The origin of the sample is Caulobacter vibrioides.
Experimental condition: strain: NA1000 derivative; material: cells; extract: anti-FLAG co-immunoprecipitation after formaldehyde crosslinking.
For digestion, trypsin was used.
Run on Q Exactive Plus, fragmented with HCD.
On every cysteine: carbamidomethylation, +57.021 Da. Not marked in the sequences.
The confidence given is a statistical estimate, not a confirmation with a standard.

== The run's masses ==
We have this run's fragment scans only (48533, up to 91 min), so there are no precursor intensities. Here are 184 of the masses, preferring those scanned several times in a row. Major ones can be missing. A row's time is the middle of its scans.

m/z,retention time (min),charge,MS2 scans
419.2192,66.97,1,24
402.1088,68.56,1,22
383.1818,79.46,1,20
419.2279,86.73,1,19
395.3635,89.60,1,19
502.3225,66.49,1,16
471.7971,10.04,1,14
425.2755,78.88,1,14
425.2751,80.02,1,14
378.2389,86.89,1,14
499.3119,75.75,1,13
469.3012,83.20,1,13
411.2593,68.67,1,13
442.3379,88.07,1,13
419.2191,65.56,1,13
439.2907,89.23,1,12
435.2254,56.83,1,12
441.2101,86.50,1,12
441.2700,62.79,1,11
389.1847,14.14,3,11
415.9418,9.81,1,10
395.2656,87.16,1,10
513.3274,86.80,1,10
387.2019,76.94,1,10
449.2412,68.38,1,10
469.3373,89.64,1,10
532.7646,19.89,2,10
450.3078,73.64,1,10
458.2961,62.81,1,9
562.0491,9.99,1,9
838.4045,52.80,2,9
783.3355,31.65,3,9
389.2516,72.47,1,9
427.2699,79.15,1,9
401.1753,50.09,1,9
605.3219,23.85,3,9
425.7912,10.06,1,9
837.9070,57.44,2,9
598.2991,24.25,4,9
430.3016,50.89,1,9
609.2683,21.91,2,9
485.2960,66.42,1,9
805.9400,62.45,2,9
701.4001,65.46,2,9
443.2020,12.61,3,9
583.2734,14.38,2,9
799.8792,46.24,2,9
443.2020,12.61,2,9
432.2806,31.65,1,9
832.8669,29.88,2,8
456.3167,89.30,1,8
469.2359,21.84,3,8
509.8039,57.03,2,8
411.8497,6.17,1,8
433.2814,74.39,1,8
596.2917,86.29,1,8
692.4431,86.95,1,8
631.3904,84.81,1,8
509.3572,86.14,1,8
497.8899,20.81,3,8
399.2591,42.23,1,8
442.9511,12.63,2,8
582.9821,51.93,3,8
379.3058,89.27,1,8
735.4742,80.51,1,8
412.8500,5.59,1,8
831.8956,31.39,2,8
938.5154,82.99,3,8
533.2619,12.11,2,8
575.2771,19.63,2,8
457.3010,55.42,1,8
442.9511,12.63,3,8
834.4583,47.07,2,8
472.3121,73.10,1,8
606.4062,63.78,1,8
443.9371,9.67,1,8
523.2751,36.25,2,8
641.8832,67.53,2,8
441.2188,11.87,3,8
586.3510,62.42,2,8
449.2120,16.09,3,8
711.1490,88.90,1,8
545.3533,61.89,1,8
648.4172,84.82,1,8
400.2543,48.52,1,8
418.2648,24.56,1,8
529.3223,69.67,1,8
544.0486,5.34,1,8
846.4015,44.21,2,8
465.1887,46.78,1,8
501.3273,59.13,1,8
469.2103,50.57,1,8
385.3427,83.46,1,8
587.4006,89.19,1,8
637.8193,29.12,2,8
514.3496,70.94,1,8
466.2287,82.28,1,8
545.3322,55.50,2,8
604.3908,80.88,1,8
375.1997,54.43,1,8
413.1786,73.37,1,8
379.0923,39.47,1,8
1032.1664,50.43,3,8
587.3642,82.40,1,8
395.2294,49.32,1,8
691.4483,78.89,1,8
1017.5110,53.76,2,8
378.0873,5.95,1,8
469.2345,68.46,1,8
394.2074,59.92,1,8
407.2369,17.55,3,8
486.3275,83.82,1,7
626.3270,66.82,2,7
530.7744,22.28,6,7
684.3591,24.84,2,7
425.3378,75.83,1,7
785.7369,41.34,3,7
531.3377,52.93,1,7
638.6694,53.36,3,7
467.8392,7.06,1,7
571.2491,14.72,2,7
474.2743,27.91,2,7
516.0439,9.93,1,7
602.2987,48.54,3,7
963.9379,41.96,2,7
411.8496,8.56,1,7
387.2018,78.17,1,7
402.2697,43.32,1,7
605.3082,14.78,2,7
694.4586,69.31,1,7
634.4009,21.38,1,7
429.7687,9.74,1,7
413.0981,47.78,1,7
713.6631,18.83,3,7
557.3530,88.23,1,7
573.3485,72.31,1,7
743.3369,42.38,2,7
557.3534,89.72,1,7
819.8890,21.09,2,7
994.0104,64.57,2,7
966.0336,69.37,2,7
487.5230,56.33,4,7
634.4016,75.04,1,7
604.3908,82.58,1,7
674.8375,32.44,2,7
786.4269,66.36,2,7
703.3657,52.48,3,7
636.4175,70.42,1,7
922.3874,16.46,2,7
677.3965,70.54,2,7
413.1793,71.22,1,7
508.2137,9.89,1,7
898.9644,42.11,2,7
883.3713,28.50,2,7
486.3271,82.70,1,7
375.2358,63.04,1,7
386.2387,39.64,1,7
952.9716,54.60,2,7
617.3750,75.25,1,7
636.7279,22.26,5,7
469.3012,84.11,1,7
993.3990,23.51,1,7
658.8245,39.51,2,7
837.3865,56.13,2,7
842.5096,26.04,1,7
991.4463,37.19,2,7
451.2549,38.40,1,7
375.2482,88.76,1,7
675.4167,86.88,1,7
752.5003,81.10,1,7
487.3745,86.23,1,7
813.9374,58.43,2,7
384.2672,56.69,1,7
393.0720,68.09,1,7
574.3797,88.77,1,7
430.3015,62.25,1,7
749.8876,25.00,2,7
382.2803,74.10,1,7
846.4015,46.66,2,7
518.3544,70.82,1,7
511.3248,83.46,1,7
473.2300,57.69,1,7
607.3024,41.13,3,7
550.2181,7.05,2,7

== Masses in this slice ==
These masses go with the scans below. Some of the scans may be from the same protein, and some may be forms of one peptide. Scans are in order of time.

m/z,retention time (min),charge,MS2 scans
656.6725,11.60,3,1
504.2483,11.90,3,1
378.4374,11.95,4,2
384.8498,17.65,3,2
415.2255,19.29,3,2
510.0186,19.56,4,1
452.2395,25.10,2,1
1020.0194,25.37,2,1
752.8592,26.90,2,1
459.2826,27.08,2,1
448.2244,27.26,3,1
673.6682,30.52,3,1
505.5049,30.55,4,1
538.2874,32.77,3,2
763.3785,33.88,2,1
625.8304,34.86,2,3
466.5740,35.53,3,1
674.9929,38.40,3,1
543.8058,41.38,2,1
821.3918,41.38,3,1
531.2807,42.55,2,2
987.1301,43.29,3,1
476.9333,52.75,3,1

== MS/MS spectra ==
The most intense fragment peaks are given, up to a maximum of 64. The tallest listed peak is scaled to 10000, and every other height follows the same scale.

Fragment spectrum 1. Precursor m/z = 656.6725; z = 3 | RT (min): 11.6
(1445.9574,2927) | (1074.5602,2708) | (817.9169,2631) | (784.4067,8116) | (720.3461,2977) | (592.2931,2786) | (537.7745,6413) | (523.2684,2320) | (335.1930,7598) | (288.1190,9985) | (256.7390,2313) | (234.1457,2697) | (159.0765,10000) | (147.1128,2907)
Best candidate: SAELHDKLPEKQAADTSK [firm]
What each peak is: y(1)+ 147.1128; y(2)+ 234.1457; y(3)+ 335.1930; y(6)+ 592.2931; y(7)+ 720.3461; y(10)++ 537.7745; y(14)++ 784.4067; b(2)+ 159.0765; b(3)+ 288.1190

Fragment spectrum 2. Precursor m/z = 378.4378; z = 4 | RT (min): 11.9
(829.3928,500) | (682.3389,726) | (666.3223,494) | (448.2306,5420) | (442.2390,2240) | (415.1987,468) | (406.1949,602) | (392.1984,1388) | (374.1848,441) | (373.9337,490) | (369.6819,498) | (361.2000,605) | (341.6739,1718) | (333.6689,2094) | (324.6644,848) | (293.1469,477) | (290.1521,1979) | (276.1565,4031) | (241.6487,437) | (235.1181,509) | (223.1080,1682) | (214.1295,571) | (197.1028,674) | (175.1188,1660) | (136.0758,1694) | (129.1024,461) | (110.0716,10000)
Best candidate: GRVEHSYPHSWR [firm]
What each peak is: y(1)+ 175.1188; y(2)+ 361.2000; y(3)+ 448.2306; y(4)++ 293.1469; y(5)+ 682.3389; y(5)++ 341.6739; b(2)+ 214.1295; b(4)+ 442.2390; b(5)++ 290.1521; b(6)+ 666.3223; b(6)++ 333.6689; b(7)+ 829.3928; b(7)++ 415.1987; b(2)-NH3+ 197.1028; b(6)-H2O++ 324.6644; b(7)-H2O++ 406.1949; precursor-H2O++++ 373.9337; precursor-NH3++++ 374.1848; PH internal 235.1181; imm(H) 110.0716; imm(Y) 136.0758

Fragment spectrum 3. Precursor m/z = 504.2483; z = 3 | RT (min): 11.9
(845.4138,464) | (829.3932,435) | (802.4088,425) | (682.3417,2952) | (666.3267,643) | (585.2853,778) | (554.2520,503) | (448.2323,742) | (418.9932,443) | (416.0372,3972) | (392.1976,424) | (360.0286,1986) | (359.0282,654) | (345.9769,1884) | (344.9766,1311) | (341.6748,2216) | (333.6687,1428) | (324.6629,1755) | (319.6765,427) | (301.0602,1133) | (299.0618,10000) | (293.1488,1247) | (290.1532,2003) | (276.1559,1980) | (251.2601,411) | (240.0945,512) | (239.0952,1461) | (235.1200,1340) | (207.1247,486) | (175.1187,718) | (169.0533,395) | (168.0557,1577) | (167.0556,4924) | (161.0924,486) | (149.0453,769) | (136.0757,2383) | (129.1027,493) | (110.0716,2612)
The same neutral mass as scan 2, in a different charge state and at about the same time. Shared peaks include that scan's b(6)+, b(6)++, b(7)+, y(1)+, y(3)+, y(4)++, y(5)+ and y(5)++.
Best candidate: GRVEHSYPHSWR [firm]
What each peak is: y(1)+ 175.1187; y(3)+ 448.2323; y(4)+ 585.2853; y(4)++ 293.1488; y(5)+ 682.3417; y(5)++ 341.6748; b(5)++ 290.1532; b(6)+ 666.3267; b(6)++ 333.6687; b(7)+ 829.3932; b(6)-H2O++ 324.6629; imm(H) 110.0716; imm(Y) 136.0757

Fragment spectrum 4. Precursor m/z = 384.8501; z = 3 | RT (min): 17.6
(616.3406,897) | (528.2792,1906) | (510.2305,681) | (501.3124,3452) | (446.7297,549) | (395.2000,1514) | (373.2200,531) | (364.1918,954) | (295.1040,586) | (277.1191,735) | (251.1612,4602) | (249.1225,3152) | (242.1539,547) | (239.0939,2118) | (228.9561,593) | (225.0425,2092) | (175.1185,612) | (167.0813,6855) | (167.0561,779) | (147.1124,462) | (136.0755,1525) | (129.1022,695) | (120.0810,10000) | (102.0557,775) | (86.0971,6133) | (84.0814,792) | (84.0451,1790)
Best candidate: EMFEDPTRK [firm]
What each peak is: y(1)+ 147.1124; y(4)+ 501.3124; y(4)++ 251.1612; y(5)+ 616.3406; y(7)++ 446.7297; y(1)-H2O+ 129.1022; y(4)-H2O++ 242.1539; y(6)-H2O++ 364.1918; a(1)+ 102.0557; FE-CO internal 249.1225; FE internal 277.1191; imm(E-H2O) 84.0451; imm(K-NH3) 84.0814; imm(F) 120.0810

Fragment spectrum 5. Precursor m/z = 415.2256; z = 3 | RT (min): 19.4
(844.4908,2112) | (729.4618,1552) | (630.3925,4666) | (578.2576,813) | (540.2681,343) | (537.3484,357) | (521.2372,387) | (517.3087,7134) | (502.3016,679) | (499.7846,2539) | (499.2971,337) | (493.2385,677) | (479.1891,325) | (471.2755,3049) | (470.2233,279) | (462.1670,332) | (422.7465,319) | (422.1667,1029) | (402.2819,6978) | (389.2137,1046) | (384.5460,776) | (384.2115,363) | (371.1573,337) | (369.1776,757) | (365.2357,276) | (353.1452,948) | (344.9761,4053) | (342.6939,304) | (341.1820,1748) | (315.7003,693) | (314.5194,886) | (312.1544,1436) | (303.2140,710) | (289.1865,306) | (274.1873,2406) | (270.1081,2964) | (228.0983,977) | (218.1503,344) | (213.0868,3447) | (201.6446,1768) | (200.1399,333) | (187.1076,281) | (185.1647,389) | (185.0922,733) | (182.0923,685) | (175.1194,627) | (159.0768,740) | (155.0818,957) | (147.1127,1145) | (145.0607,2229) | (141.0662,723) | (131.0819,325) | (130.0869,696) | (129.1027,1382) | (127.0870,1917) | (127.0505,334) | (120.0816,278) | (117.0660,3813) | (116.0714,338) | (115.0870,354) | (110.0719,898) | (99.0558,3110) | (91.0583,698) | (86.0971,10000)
Best candidate: GSTGPDVIDVRK [firm]
What each peak is: y(1)+ 147.1127; y(2)+ 303.2140; y(3)+ 402.2819; y(3)++ 201.6446; y(4)+ 517.3087; y(5)+ 630.3925; y(5)++ 315.7003; y(6)+ 729.4618; y(6)++ 365.2357; y(7)+ 844.4908; y(7)++ 422.7465; y(8)++ 471.2755; y(9)++ 499.7846; b(2)+ 145.0607; y(1)-H2O+ 129.1027; y(1)-NH3+ 130.0869; y(4)-H2O+ 499.2971; b(2)-H2O+ 127.0505; b(3)-H2O+ 228.0983; a(2)+ 117.0660; GP-CO internal 127.0870; TG-CO internal 131.0819; TG-H2O internal 141.0662; GP internal 155.0818; TG internal 159.0768; PD-CO internal 185.0922; PD internal 213.0868; GPD internal 270.1081; PDV internal 312.1544; GPDV internal 369.1776; TGPD internal 371.1573; PDVID internal 540.2681; imm(L/I) 86.0971

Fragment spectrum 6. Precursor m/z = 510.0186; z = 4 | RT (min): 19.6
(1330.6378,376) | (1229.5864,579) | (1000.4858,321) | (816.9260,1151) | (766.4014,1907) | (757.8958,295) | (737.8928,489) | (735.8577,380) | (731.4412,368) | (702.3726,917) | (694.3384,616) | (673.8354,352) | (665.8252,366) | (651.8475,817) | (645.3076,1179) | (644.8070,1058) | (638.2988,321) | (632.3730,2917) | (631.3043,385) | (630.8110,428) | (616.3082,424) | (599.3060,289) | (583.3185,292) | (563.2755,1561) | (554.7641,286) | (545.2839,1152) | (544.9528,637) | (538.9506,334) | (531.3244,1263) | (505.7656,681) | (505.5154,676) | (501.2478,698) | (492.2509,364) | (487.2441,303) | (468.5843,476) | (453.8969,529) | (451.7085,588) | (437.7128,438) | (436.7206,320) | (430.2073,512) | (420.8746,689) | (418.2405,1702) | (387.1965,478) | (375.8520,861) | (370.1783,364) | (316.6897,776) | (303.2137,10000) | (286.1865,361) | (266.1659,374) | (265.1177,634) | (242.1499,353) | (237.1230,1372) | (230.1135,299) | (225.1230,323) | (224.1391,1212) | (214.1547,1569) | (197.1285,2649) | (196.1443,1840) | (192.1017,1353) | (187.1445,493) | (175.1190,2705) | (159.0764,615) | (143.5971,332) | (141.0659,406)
Best candidate: QLYTGATHRDYVTLDKR [firm]
What each peak is: y(1)+ 175.1190; y(2)+ 303.2137; y(3)+ 418.2405; y(4)+ 531.3244; y(4)++ 266.1659; y(5)+ 632.3730; y(5)++ 316.6897; y(6)+ 731.4412; y(9)++ 583.3185; y(10)++ 651.8475; y(11)++ 702.3726; y(11)+++ 468.5843; y(12)++ 737.8928; y(13)++ 766.4014; y(14)++ 816.9260; y(14)+++ 544.9528; y(15)+++ 599.3060; b(2)+ 242.1499; b(8)++ 436.7206; y(2)-NH3+ 286.1865; y(2)-NH3++ 143.5971; y(13)-NH3++ 757.8958; b(2)-H2O+ 224.1391; b(2)-NH3+ 225.1230; b(6)-H2O+ 616.3082; b(11)-H2O++ 644.8070; b(12)-H2O++ 694.3384; a(2)+ 214.1547; precursor-H2O++++ 505.5154; precursor-NH3++++ 505.7656; TG-H2O internal 141.0659; TG internal 159.0764; TGA internal 230.1135; YT-CO internal 237.1230; YT internal 265.1177; y(14)+++ M+1 545.2839; b(11)-H2O++ M+1 645.3076

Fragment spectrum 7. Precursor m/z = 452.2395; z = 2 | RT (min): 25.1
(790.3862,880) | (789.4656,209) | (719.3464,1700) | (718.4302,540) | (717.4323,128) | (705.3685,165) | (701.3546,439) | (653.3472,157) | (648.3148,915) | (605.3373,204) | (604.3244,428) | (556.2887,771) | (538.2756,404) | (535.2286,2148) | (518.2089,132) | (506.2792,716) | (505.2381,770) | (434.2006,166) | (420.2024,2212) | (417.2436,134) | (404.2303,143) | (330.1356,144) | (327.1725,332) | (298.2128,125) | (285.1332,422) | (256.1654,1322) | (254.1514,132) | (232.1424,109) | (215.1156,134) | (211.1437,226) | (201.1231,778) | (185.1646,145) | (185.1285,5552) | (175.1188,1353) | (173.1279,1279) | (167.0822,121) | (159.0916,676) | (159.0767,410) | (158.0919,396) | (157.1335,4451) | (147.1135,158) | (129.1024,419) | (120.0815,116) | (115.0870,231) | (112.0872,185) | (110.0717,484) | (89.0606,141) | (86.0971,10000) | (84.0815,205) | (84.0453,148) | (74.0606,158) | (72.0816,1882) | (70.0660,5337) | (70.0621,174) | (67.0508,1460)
Best candidate: LAAIDGMGR [firm]
What each peak is: y(1)+ 175.1188; y(2)+ 232.1424; y(4)+ 420.2024; y(5)+ 535.2286; y(6)+ 648.3148; y(7)+ 719.3464; y(8)+ 790.3862; b(2)+ 185.1285; b(3)+ 256.1654; y(1)-NH3+ 158.0919; y(2)-NH3+ 215.1156; a(2)+ 157.1335; imm(L/I) 86.0971; imm(R-NH3) 112.0872

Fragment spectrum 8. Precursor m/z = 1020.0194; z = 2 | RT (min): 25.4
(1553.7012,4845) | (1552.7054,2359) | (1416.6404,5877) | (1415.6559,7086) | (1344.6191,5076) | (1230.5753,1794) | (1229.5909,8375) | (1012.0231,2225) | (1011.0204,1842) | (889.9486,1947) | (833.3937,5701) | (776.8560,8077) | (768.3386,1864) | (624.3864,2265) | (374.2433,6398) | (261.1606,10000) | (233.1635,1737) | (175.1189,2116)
Best candidate: IFILHADHEQNASTSTVR [good]
What each peak is: y(1)+ 175.1189; y(11)+ 1229.5909; y(12)+ 1344.6191; y(13)+ 1415.6559; y(14)+ 1552.7054; y(14)++ 776.8560; y(15)++ 833.3937; y(16)++ 889.9486; b(2)+ 261.1606; b(3)+ 374.2433; b(5)+ 624.3864; y(14)-NH3++ 768.3386; a(2)+ 233.1635; precursor-H2O++ 1011.0204

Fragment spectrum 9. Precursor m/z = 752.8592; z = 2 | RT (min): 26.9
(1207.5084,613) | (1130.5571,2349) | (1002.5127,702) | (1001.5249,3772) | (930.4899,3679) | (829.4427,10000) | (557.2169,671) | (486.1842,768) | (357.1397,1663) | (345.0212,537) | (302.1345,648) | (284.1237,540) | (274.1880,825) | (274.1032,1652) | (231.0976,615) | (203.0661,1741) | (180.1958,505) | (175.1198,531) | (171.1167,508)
Best candidate: SDATEATPSLEEVR [firm]
What each peak is: y(1)+ 175.1198; y(2)+ 274.1880; y(7)+ 829.4427; y(8)+ 930.4899; y(9)+ 1001.5249; b(2)+ 203.0661; b(3)+ 274.1032; b(4)-H2O+ 357.1397; b(5)-H2O+ 486.1842; b(6)-H2O+ 557.2169; TE internal 231.0976; ATE-H2O internal 284.1237; ATE internal 302.1345

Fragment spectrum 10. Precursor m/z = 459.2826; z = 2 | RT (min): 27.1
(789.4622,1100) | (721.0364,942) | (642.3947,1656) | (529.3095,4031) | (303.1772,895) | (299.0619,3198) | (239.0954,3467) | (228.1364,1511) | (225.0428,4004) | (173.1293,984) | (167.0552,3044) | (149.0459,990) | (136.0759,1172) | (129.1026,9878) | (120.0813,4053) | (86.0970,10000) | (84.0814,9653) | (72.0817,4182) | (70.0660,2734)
Best candidate: KFLPSIGR [good]
What each peak is: y(5)+ 529.3095; y(6)+ 642.3947; y(7)+ 789.4622; imm(P) 70.0660; imm(K-NH3) 84.0814; imm(L/I) 86.0970; imm(F) 120.0813

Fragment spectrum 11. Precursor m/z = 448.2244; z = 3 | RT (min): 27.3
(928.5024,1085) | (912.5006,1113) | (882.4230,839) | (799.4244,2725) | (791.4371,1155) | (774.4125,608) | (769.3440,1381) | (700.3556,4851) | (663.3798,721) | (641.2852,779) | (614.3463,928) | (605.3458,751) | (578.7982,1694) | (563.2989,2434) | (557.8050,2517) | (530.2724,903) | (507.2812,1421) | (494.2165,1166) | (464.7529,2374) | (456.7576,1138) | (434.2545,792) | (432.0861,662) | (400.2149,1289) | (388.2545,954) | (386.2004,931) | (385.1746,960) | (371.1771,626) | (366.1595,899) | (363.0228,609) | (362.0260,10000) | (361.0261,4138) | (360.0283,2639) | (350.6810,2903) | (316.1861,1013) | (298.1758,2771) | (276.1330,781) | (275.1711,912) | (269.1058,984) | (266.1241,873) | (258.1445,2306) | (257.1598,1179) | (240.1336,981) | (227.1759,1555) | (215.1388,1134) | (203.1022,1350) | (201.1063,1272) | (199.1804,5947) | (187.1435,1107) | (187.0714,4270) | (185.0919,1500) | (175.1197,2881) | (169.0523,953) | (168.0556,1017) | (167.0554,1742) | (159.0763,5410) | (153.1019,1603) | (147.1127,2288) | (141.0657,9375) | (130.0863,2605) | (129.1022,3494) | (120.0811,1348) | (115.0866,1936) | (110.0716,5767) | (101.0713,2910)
Best candidate: ADPMHQFQIQK [firm]
What each peak is: y(1)+ 147.1127; y(2)+ 275.1711; y(3)+ 388.2545; y(5)+ 663.3798; y(6)+ 791.4371; y(7)+ 928.5024; y(7)++ 464.7529; y(8)++ 530.2724; y(9)++ 578.7982; y(9)+++ 386.2004; b(2)+ 187.0714; y(1)-H2O+ 129.1022; y(1)-NH3+ 130.0863; y(2)-H2O+ 257.1598; y(2)-NH3+ 258.1445; y(6)-NH3+ 774.4125; a(2)+ 159.0763; PMH internal 366.1595; PMHQ internal 494.2165; PMHQF internal 641.2852; PMHQFQ internal 769.3440; imm(Q) 101.0713; imm(H) 110.0716; imm(F) 120.0811
Further peaks fit a co-eluting peptide: ILTTLVHEMKR [z=3] - y(1)+ 175.1197; b(2)+ 227.1759; y(3)+ 434.2545; y(4)+ 563.2989; y(5)+ 700.3556; y(6)+ 799.4244; y(7)+ 912.5006

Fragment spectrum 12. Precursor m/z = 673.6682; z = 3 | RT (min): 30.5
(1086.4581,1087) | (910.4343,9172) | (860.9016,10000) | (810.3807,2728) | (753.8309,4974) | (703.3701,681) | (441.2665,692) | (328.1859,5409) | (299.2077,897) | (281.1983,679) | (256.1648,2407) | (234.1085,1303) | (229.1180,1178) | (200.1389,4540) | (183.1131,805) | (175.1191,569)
Best candidate: AKVTIYTRPFCPYCSR [good]
What each peak is: y(1)+ 175.1191; y(8)+ 1086.4581; y(11)++ 753.8309; y(12)++ 810.3807; y(13)++ 860.9016; y(14)++ 910.4343; b(2)+ 200.1389; b(3)+ 299.2077; b(2)-NH3+ 183.1131; b(3)-H2O+ 281.1983

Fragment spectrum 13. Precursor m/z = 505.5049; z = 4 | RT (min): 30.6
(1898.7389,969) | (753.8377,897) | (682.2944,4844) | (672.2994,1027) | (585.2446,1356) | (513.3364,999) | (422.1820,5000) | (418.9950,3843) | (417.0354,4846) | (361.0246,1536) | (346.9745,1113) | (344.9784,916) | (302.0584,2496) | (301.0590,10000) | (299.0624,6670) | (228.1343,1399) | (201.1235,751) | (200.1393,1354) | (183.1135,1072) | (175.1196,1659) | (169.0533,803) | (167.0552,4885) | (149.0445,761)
Same neutral mass as scan 12, in a different charge state and at about the same time. The peaks in common include scan 12's b(2)+, y(1)+ and y(11)++.
Best candidate: AKVTIYTRPFCPYCSR [good]
What each peak is: y(1)+ 175.1196; y(3)+ 422.1820; y(4)+ 585.2446; y(5)+ 682.2944; y(10)++ 672.2994; y(11)++ 753.8377; b(2)+ 200.1393; b(5)+ 513.3364; b(2)-NH3+ 183.1135

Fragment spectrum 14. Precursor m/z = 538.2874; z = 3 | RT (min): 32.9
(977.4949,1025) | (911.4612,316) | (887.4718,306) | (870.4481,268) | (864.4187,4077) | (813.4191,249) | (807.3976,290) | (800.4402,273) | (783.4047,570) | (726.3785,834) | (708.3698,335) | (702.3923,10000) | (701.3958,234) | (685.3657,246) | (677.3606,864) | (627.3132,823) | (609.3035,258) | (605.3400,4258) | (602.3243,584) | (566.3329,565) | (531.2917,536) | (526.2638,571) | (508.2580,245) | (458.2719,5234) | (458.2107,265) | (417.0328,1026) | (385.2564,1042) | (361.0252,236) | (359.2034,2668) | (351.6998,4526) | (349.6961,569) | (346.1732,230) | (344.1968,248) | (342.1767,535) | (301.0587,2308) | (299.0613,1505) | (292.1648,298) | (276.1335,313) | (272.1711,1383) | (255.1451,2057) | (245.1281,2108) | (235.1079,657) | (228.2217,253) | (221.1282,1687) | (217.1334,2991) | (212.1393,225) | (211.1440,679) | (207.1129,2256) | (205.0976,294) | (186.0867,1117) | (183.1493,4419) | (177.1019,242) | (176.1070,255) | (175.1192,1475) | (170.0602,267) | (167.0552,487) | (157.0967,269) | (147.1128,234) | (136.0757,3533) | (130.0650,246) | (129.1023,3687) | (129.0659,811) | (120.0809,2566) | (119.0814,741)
Best candidate: AYKYTVGQPFVSPR [firm]
What each peak is: y(1)+ 175.1192; y(2)+ 272.1711; y(3)+ 359.2034; y(4)+ 458.2719; y(5)+ 605.3400; y(6)+ 702.3923; y(6)++ 351.6998; y(8)+ 887.4718; b(2)+ 235.1079; b(4)+ 526.2638; b(5)+ 627.3132; b(6)+ 726.3785; b(7)+ 783.4047; b(8)+ 911.4612; y(2)-NH3+ 255.1451; y(3)-NH3+ 342.1767; y(4)-NH3++ 221.1282; y(6)-NH3+ 685.3657; y(7)-NH3+ 813.4191; y(8)-NH3+ 870.4481; b(3)-NH3+ 346.1732; b(4)-H2O+ 508.2580; b(5)-H2O+ 609.3035; b(6)-H2O+ 708.3698; a(2)+ 207.1129; VG-CO internal 129.1023; VG internal 157.0967; GQ internal 186.0867; PF-CO internal 217.1334; PF internal 245.1281; YK internal 292.1648; PFV internal 344.1968; imm(F) 120.0809; imm(Y) 136.0757
Further peaks fit a co-eluting peptide: GFAVVAQEVR [z=2] - b(2)+ 205.0976; b(3)+ 276.1335; y(4)+ 531.2917; y(5)+ 602.3243; y(6)+ 701.3958

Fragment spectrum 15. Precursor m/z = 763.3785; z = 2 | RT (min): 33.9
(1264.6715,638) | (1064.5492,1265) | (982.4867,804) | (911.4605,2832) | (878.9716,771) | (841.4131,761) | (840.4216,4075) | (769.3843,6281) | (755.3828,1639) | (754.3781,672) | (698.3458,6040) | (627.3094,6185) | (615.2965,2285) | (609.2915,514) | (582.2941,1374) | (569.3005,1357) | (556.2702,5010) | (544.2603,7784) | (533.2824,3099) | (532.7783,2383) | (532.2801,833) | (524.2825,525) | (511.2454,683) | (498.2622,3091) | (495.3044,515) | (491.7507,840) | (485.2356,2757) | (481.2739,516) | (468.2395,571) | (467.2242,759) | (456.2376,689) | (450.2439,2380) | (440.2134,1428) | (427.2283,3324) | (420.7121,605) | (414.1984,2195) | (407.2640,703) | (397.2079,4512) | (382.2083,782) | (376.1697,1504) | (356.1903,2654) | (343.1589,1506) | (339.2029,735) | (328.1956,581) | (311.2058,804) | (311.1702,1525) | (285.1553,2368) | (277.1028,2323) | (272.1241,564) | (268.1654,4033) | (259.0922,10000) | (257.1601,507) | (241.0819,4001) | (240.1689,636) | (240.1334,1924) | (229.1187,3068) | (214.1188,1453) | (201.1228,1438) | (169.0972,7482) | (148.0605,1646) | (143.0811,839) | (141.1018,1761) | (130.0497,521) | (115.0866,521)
Best candidate: AAAAEAAAAAAAAPAVEE [firm]
What each peak is: y(1)+ 148.0605; y(2)+ 277.1028; y(3)+ 376.1697; y(5)+ 544.2603; y(6)+ 615.2965; b(2)+ 143.0811; b(3)+ 214.1188; b(4)+ 285.1553; b(5)+ 414.1984; b(6)+ 485.2356; b(7)+ 556.2702; b(8)+ 627.3094; b(9)+ 698.3458; b(10)+ 769.3843; b(11)+ 840.4216; b(12)+ 911.4605; b(13)+ 982.4867; y(1)-H2O+ 130.0497; y(2)-H2O+ 259.0922; b(6)-H2O+ 467.2242; a(2)+ 115.0866; a(4)+ 257.1601; precursor-H2O++ 754.3781; AP-CO internal 141.1018; AP internal 169.0972; VE-CO internal 201.1228; VE internal 229.1187; AAP internal 240.1334; PAV internal 268.1654; AAE internal 272.1241; AAAP internal 311.1702; APAV internal 339.2029; AAAE internal 343.1589; PAVE internal 397.2079

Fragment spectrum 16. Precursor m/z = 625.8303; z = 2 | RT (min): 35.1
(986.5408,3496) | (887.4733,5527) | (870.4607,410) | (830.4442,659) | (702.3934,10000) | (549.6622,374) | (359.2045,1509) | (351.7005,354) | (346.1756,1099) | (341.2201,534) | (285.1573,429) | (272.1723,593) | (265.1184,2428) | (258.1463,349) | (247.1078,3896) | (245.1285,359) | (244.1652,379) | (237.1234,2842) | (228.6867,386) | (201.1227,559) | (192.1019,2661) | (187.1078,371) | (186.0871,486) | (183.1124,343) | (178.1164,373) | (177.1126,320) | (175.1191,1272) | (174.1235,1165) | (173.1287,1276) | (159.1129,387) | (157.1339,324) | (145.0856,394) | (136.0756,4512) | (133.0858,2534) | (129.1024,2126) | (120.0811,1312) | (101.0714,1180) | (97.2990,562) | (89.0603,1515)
Compared with scan 14, this peptide measures about 362.19 Da lighter. The peaks in common include that scan's y(1)+, y(2)+, y(3)+, y(6)+, y(6)++ and y(8)+. Moved by the same mass: that scan's b(5)+ to 265.1184 (b(2)+ here).
Best candidate: YTVGQPFVSPR [firm]
What each peak is: y(1)+ 175.1191; y(2)+ 272.1723; y(3)+ 359.2045; y(6)+ 702.3934; y(6)++ 351.7005; y(7)+ 830.4442; y(8)+ 887.4733; y(9)+ 986.5408; b(2)+ 265.1184; b(2)-H2O+ 247.1078; b(3)-H2O+ 346.1756; a(2)+ 237.1234; VS-CO internal 159.1129; TV-CO internal 173.1287; TV-H2O internal 183.1124; GQ internal 186.0871; VS internal 187.1078; TV internal 201.1227; PF internal 245.1285; TVG internal 258.1463; VGQ internal 285.1573; imm(Q) 101.0714; imm(F) 120.0811; imm(Y) 136.0756

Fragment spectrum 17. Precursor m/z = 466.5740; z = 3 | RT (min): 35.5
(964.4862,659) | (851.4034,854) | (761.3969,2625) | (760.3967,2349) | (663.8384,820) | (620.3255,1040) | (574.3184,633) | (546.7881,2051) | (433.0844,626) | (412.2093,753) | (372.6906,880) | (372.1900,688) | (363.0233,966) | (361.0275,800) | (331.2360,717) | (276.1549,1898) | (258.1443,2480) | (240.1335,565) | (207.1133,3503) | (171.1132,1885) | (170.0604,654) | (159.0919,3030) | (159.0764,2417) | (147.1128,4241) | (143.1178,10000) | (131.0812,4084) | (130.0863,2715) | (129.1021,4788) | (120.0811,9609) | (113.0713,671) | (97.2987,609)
Best candidate: ASFGDDRIFIEK [good]
What each peak is: y(1)+ 147.1128; y(2)+ 276.1549; y(9)++ 546.7881; y(10)++ 620.3255; y(11)++ 663.8384; b(2)+ 159.0764; y(1)-H2O+ 129.1021; y(1)-NH3+ 130.0863; y(2)-H2O+ 258.1443; a(2)+ 131.0812; imm(F) 120.0811

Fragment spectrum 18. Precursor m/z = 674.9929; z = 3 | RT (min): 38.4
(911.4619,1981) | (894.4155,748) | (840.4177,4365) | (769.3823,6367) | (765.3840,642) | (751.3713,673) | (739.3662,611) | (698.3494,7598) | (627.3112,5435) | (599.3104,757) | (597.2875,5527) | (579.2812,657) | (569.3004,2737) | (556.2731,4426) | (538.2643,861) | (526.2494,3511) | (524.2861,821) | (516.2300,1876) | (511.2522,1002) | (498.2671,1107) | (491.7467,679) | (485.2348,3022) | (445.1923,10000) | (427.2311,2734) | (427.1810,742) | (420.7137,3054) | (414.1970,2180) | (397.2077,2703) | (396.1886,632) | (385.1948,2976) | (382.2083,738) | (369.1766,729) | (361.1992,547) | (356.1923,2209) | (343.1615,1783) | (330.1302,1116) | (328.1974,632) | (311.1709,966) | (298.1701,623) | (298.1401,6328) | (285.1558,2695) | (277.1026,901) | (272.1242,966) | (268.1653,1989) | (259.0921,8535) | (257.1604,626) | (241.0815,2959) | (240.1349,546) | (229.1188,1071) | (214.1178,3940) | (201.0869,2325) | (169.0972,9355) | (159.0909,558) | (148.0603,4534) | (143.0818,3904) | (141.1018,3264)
Compared with scan 15, this peptide measures about 497.21 Da heavier. The peaks in common include scan 15's b(7)+, b(8)+, b(9)+, b(10)+, b(11)+, b(12)+, y(1)+ and y(2)+.
Best candidate: AAAAEAAAAAAAAPAVEEAPAEE [firm]
What each peak is: y(1)+ 148.0603; y(2)+ 277.1026; y(4)+ 445.1923; y(5)+ 516.2300; b(2)+ 143.0818; b(3)+ 214.1178; b(4)+ 285.1558; b(5)+ 414.1970; b(6)+ 485.2348; b(7)+ 556.2731; b(8)+ 627.3112; b(9)+ 698.3494; b(10)+ 769.3823; b(11)+ 840.4177; b(12)+ 911.4619; y(2)-H2O+ 259.0921; y(3)-H2O+ 330.1302; y(4)-H2O+ 427.1810; b(5)-H2O+ 396.1886; b(7)-H2O+ 538.2643; b(10)-H2O+ 751.3713; a(4)+ 257.1604; a(8)+ 599.3104; AP-CO internal 141.1018; AP internal 169.0972; AE internal 201.0869; VE internal 229.1188; AAP internal 240.1349; PAV internal 268.1653; AAE internal 272.1242; EAP internal 298.1401; AAAP internal 311.1709; AAAE internal 343.1615; EAPA internal 369.1766; PAVE internal 397.2077; PAVEE internal 526.2494; PAVEEA internal 597.2875

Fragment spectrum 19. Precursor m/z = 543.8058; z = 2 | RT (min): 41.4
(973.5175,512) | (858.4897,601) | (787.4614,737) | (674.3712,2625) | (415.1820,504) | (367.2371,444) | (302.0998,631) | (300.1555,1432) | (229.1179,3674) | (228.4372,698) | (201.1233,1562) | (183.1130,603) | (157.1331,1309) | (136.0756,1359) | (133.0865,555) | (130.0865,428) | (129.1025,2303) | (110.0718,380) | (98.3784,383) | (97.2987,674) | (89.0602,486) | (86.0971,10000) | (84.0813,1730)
Best candidate: LDAIDGELLK [good]
What each peak is: y(6)+ 674.3712; y(7)+ 787.4614; y(8)+ 858.4897; y(9)+ 973.5175; b(2)+ 229.1179; b(3)+ 300.1555; y(1)-H2O+ 129.1025; y(1)-NH3+ 130.0865; a(2)+ 201.1233; DGE internal 302.0998; DAID internal 415.1820; imm(K-NH3) 84.0813; imm(L/I) 86.0971

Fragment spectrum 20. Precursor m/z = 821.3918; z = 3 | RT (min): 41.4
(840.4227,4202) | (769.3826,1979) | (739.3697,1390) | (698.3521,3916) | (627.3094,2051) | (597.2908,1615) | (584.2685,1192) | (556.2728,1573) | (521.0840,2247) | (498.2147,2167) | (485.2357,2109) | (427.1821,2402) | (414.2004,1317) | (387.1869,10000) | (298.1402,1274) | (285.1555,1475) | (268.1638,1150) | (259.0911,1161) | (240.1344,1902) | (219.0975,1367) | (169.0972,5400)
Relative to scan 18, this peptide measures about 439.20 Da heavier. Recurring here: that scan's b(4)+, b(5)+, b(6)+, b(7)+, b(8)+, b(9)+, b(10)+ and b(11)+.
Best candidate: AAAAEAAAAAAAAPAVEEAPAEEAPAAE [good]
What each peak is: y(2)+ 219.0975; y(4)+ 387.1869; b(4)+ 285.1555; b(5)+ 414.2004; b(6)+ 485.2357; b(7)+ 556.2728; b(8)+ 627.3094; b(9)+ 698.3521; b(10)+ 769.3826; b(11)+ 840.4227; AP internal 169.0972; AAP internal 240.1344; EE internal 259.0911; PAV internal 268.1638; EAP internal 298.1402; EEAP internal 427.1821; PAVEEA internal 597.2908

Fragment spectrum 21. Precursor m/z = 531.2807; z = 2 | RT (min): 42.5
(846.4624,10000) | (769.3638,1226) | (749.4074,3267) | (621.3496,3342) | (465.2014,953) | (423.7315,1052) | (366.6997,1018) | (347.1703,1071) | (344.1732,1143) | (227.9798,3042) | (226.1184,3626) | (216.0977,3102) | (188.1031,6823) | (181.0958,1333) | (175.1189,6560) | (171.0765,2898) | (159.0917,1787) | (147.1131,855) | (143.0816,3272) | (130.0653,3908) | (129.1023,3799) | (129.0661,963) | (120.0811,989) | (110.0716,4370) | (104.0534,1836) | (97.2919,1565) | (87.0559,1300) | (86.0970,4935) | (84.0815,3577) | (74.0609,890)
Best candidate: NTPQWFIR [firm]
What each peak is: y(1)+ 175.1189; y(4)+ 621.3496; y(5)+ 749.4074; y(6)+ 846.4624; y(6)++ 423.7315; b(2)+ 216.0977; a(1)+ 87.0559; a(2)+ 188.1031; PQ internal 226.1184; imm(T) 74.0609; imm(L/I) 86.0970; imm(F) 120.0811; imm(W) 159.0917

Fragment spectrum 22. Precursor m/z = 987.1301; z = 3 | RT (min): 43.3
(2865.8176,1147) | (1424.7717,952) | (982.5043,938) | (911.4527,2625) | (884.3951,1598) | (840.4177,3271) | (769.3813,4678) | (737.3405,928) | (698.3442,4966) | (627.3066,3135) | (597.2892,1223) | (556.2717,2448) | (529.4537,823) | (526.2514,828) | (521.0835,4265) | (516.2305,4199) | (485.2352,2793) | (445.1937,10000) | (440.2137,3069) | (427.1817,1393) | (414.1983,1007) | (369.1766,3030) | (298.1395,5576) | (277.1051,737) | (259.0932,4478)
Compared with scan 20, the neutral mass is about 497.21 Da heavier. Shared peaks include that scan's b(5)+, b(6)+, b(7)+, b(8)+, b(9)+, b(10)+ and b(11)+. Shifted by that mass: that scan's y(4)+ to 884.3951 (y(9)+ here).
Best candidate: AAAAEAAAAAAAAPAVEEAPAEEAPAAEAPAEE [good]
What each peak is: y(2)+ 277.1051; y(4)+ 445.1937; y(5)+ 516.2305; y(9)+ 884.3951; b(5)+ 414.1983; b(6)+ 485.2352; b(7)+ 556.2717; b(8)+ 627.3066; b(9)+ 698.3442; b(10)+ 769.3813; b(11)+ 840.4177; b(12)+ 911.4527; b(13)+ 982.5043; y(2)-H2O+ 259.0932; y(4)-H2O+ 427.1817; EAP internal 298.1395; EAPA internal 369.1766; PAAEA internal 440.2137; PAVEE internal 526.2514; PAVEEA internal 597.2892

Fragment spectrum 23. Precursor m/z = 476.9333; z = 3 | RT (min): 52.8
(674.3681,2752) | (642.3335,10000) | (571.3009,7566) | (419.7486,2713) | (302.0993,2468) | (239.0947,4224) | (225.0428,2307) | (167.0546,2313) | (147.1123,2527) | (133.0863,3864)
Compared with scan 19, the neutral mass is about 342.18 Da heavier. The peaks in common include that scan's y(6)+. Shifted by that mass: scan 19's b(2)+ to 571.3009 (b(4)+ here), b(3)+ to 642.3335 (b(5)+ here).
Best candidate: WRLDAIDGELLK [good]
What each peak is: y(1)+ 147.1123; y(6)+ 674.3681; b(4)+ 571.3009; b(5)+ 642.3335; DGE internal 302.0993

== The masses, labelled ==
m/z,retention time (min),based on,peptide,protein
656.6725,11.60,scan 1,SAELHDKLPEKQAADTSK,propionyl-CoA carboxylase (A0A0H3CA85)
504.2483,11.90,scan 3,GRVEHSYPHSWR,ileS
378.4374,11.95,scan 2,GRVEHSYPHSWR,ileS
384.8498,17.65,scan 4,EMFEDPTRK,Citrate synthase (A0A0H3C985)
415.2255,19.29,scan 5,GSTGPDVIDVRK,Citrate synthase (A0A0H3C985)
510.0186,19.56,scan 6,QLYTGATHRDYVTLDKR,Citrate synthase (A0A0H3C985)
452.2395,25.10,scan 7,LAAIDGMGR,propionyl-CoA carboxylase (A0A0H3CA85)
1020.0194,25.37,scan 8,IFILHADHEQNASTSTVR,Citrate synthase (A0A0H3C985)
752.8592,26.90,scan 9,SDATEATPSLEEVR,chorismate mutase (A0A0H3C8Q9)
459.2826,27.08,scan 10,KFLPSIGR,propionyl-CoA carboxylase (A0A0H3CA85)
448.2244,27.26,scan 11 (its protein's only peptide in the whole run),ADPMHQFQIQK,atpB (rests on one peptide)
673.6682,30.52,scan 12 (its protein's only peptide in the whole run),AKVTIYTRPFCPYCSR,Glutaredoxin (A0A0H3C4T7) (rests on one peptide)
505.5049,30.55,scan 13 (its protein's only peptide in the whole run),AKVTIYTRPFCPYCSR,Glutaredoxin (A0A0H3C4T7) (rests on one peptide)
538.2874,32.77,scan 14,AYKYTVGQPFVSPR,Citrate synthase (A0A0H3C985)
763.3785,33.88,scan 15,AAAAEAAAAAAAAPAVEE,rpsP
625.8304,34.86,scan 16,YTVGQPFVSPR,Citrate synthase (A0A0H3C985)
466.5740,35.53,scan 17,ASFGDDRIFIEK,propionyl-CoA carboxylase (A0A0H3CA85)
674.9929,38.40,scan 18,AAAAEAAAAAAAAPAVEEAPAEE,rpsP
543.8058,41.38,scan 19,LDAIDGELLK,chorismate mutase (A0A0H3C8Q9)
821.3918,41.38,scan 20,AAAAEAAAAAAAAPAVEEAPAEEAPAAE,rpsP
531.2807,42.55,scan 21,NTPQWFIR,ileS
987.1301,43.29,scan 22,AAAAEAAAAAAAAPAVEEAPAEEAPAAEAPAEE,rpsP
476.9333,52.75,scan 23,WRLDAIDGELLK,chorismate mutase (A0A0H3C8Q9)

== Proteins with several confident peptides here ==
- Scans 1, 7, 10 and 17: 4 peptides of propionyl-CoA carboxylase (CCNA_02261, A0A0H3CA85). These scans cover residues 190-201, 347-354, 406-414 and 584-601 of its 669 residues.
- Scans 2, 3 and 21: 2 peptides of Isoleucine--tRNA ligase (ileS, Q9AAA5). These scans cover residues 431-442 and 451-458 of its 969 residues.
- Scans 4, 5, 6, 8, 14 and 16: 6 peptides of Citrate synthase (CCNA_01983, A0A0H3C985). These scans cover residues 21-32, 175-188, 222-239, 396-404 and 410-426 of its 426 residues.
- Scans 9, 19 and 23: 3 peptides of chorismate mutase (CCNA_02305, A0A0H3C8Q9). These scans cover residues 3-28 of its 266 residues.
- Scans 15, 18, 20 and 22: 4 peptides of Small ribosomal subunit protein bS16 (rpsP, B8GVS9). These scans cover residues 129-161 of its 165 residues.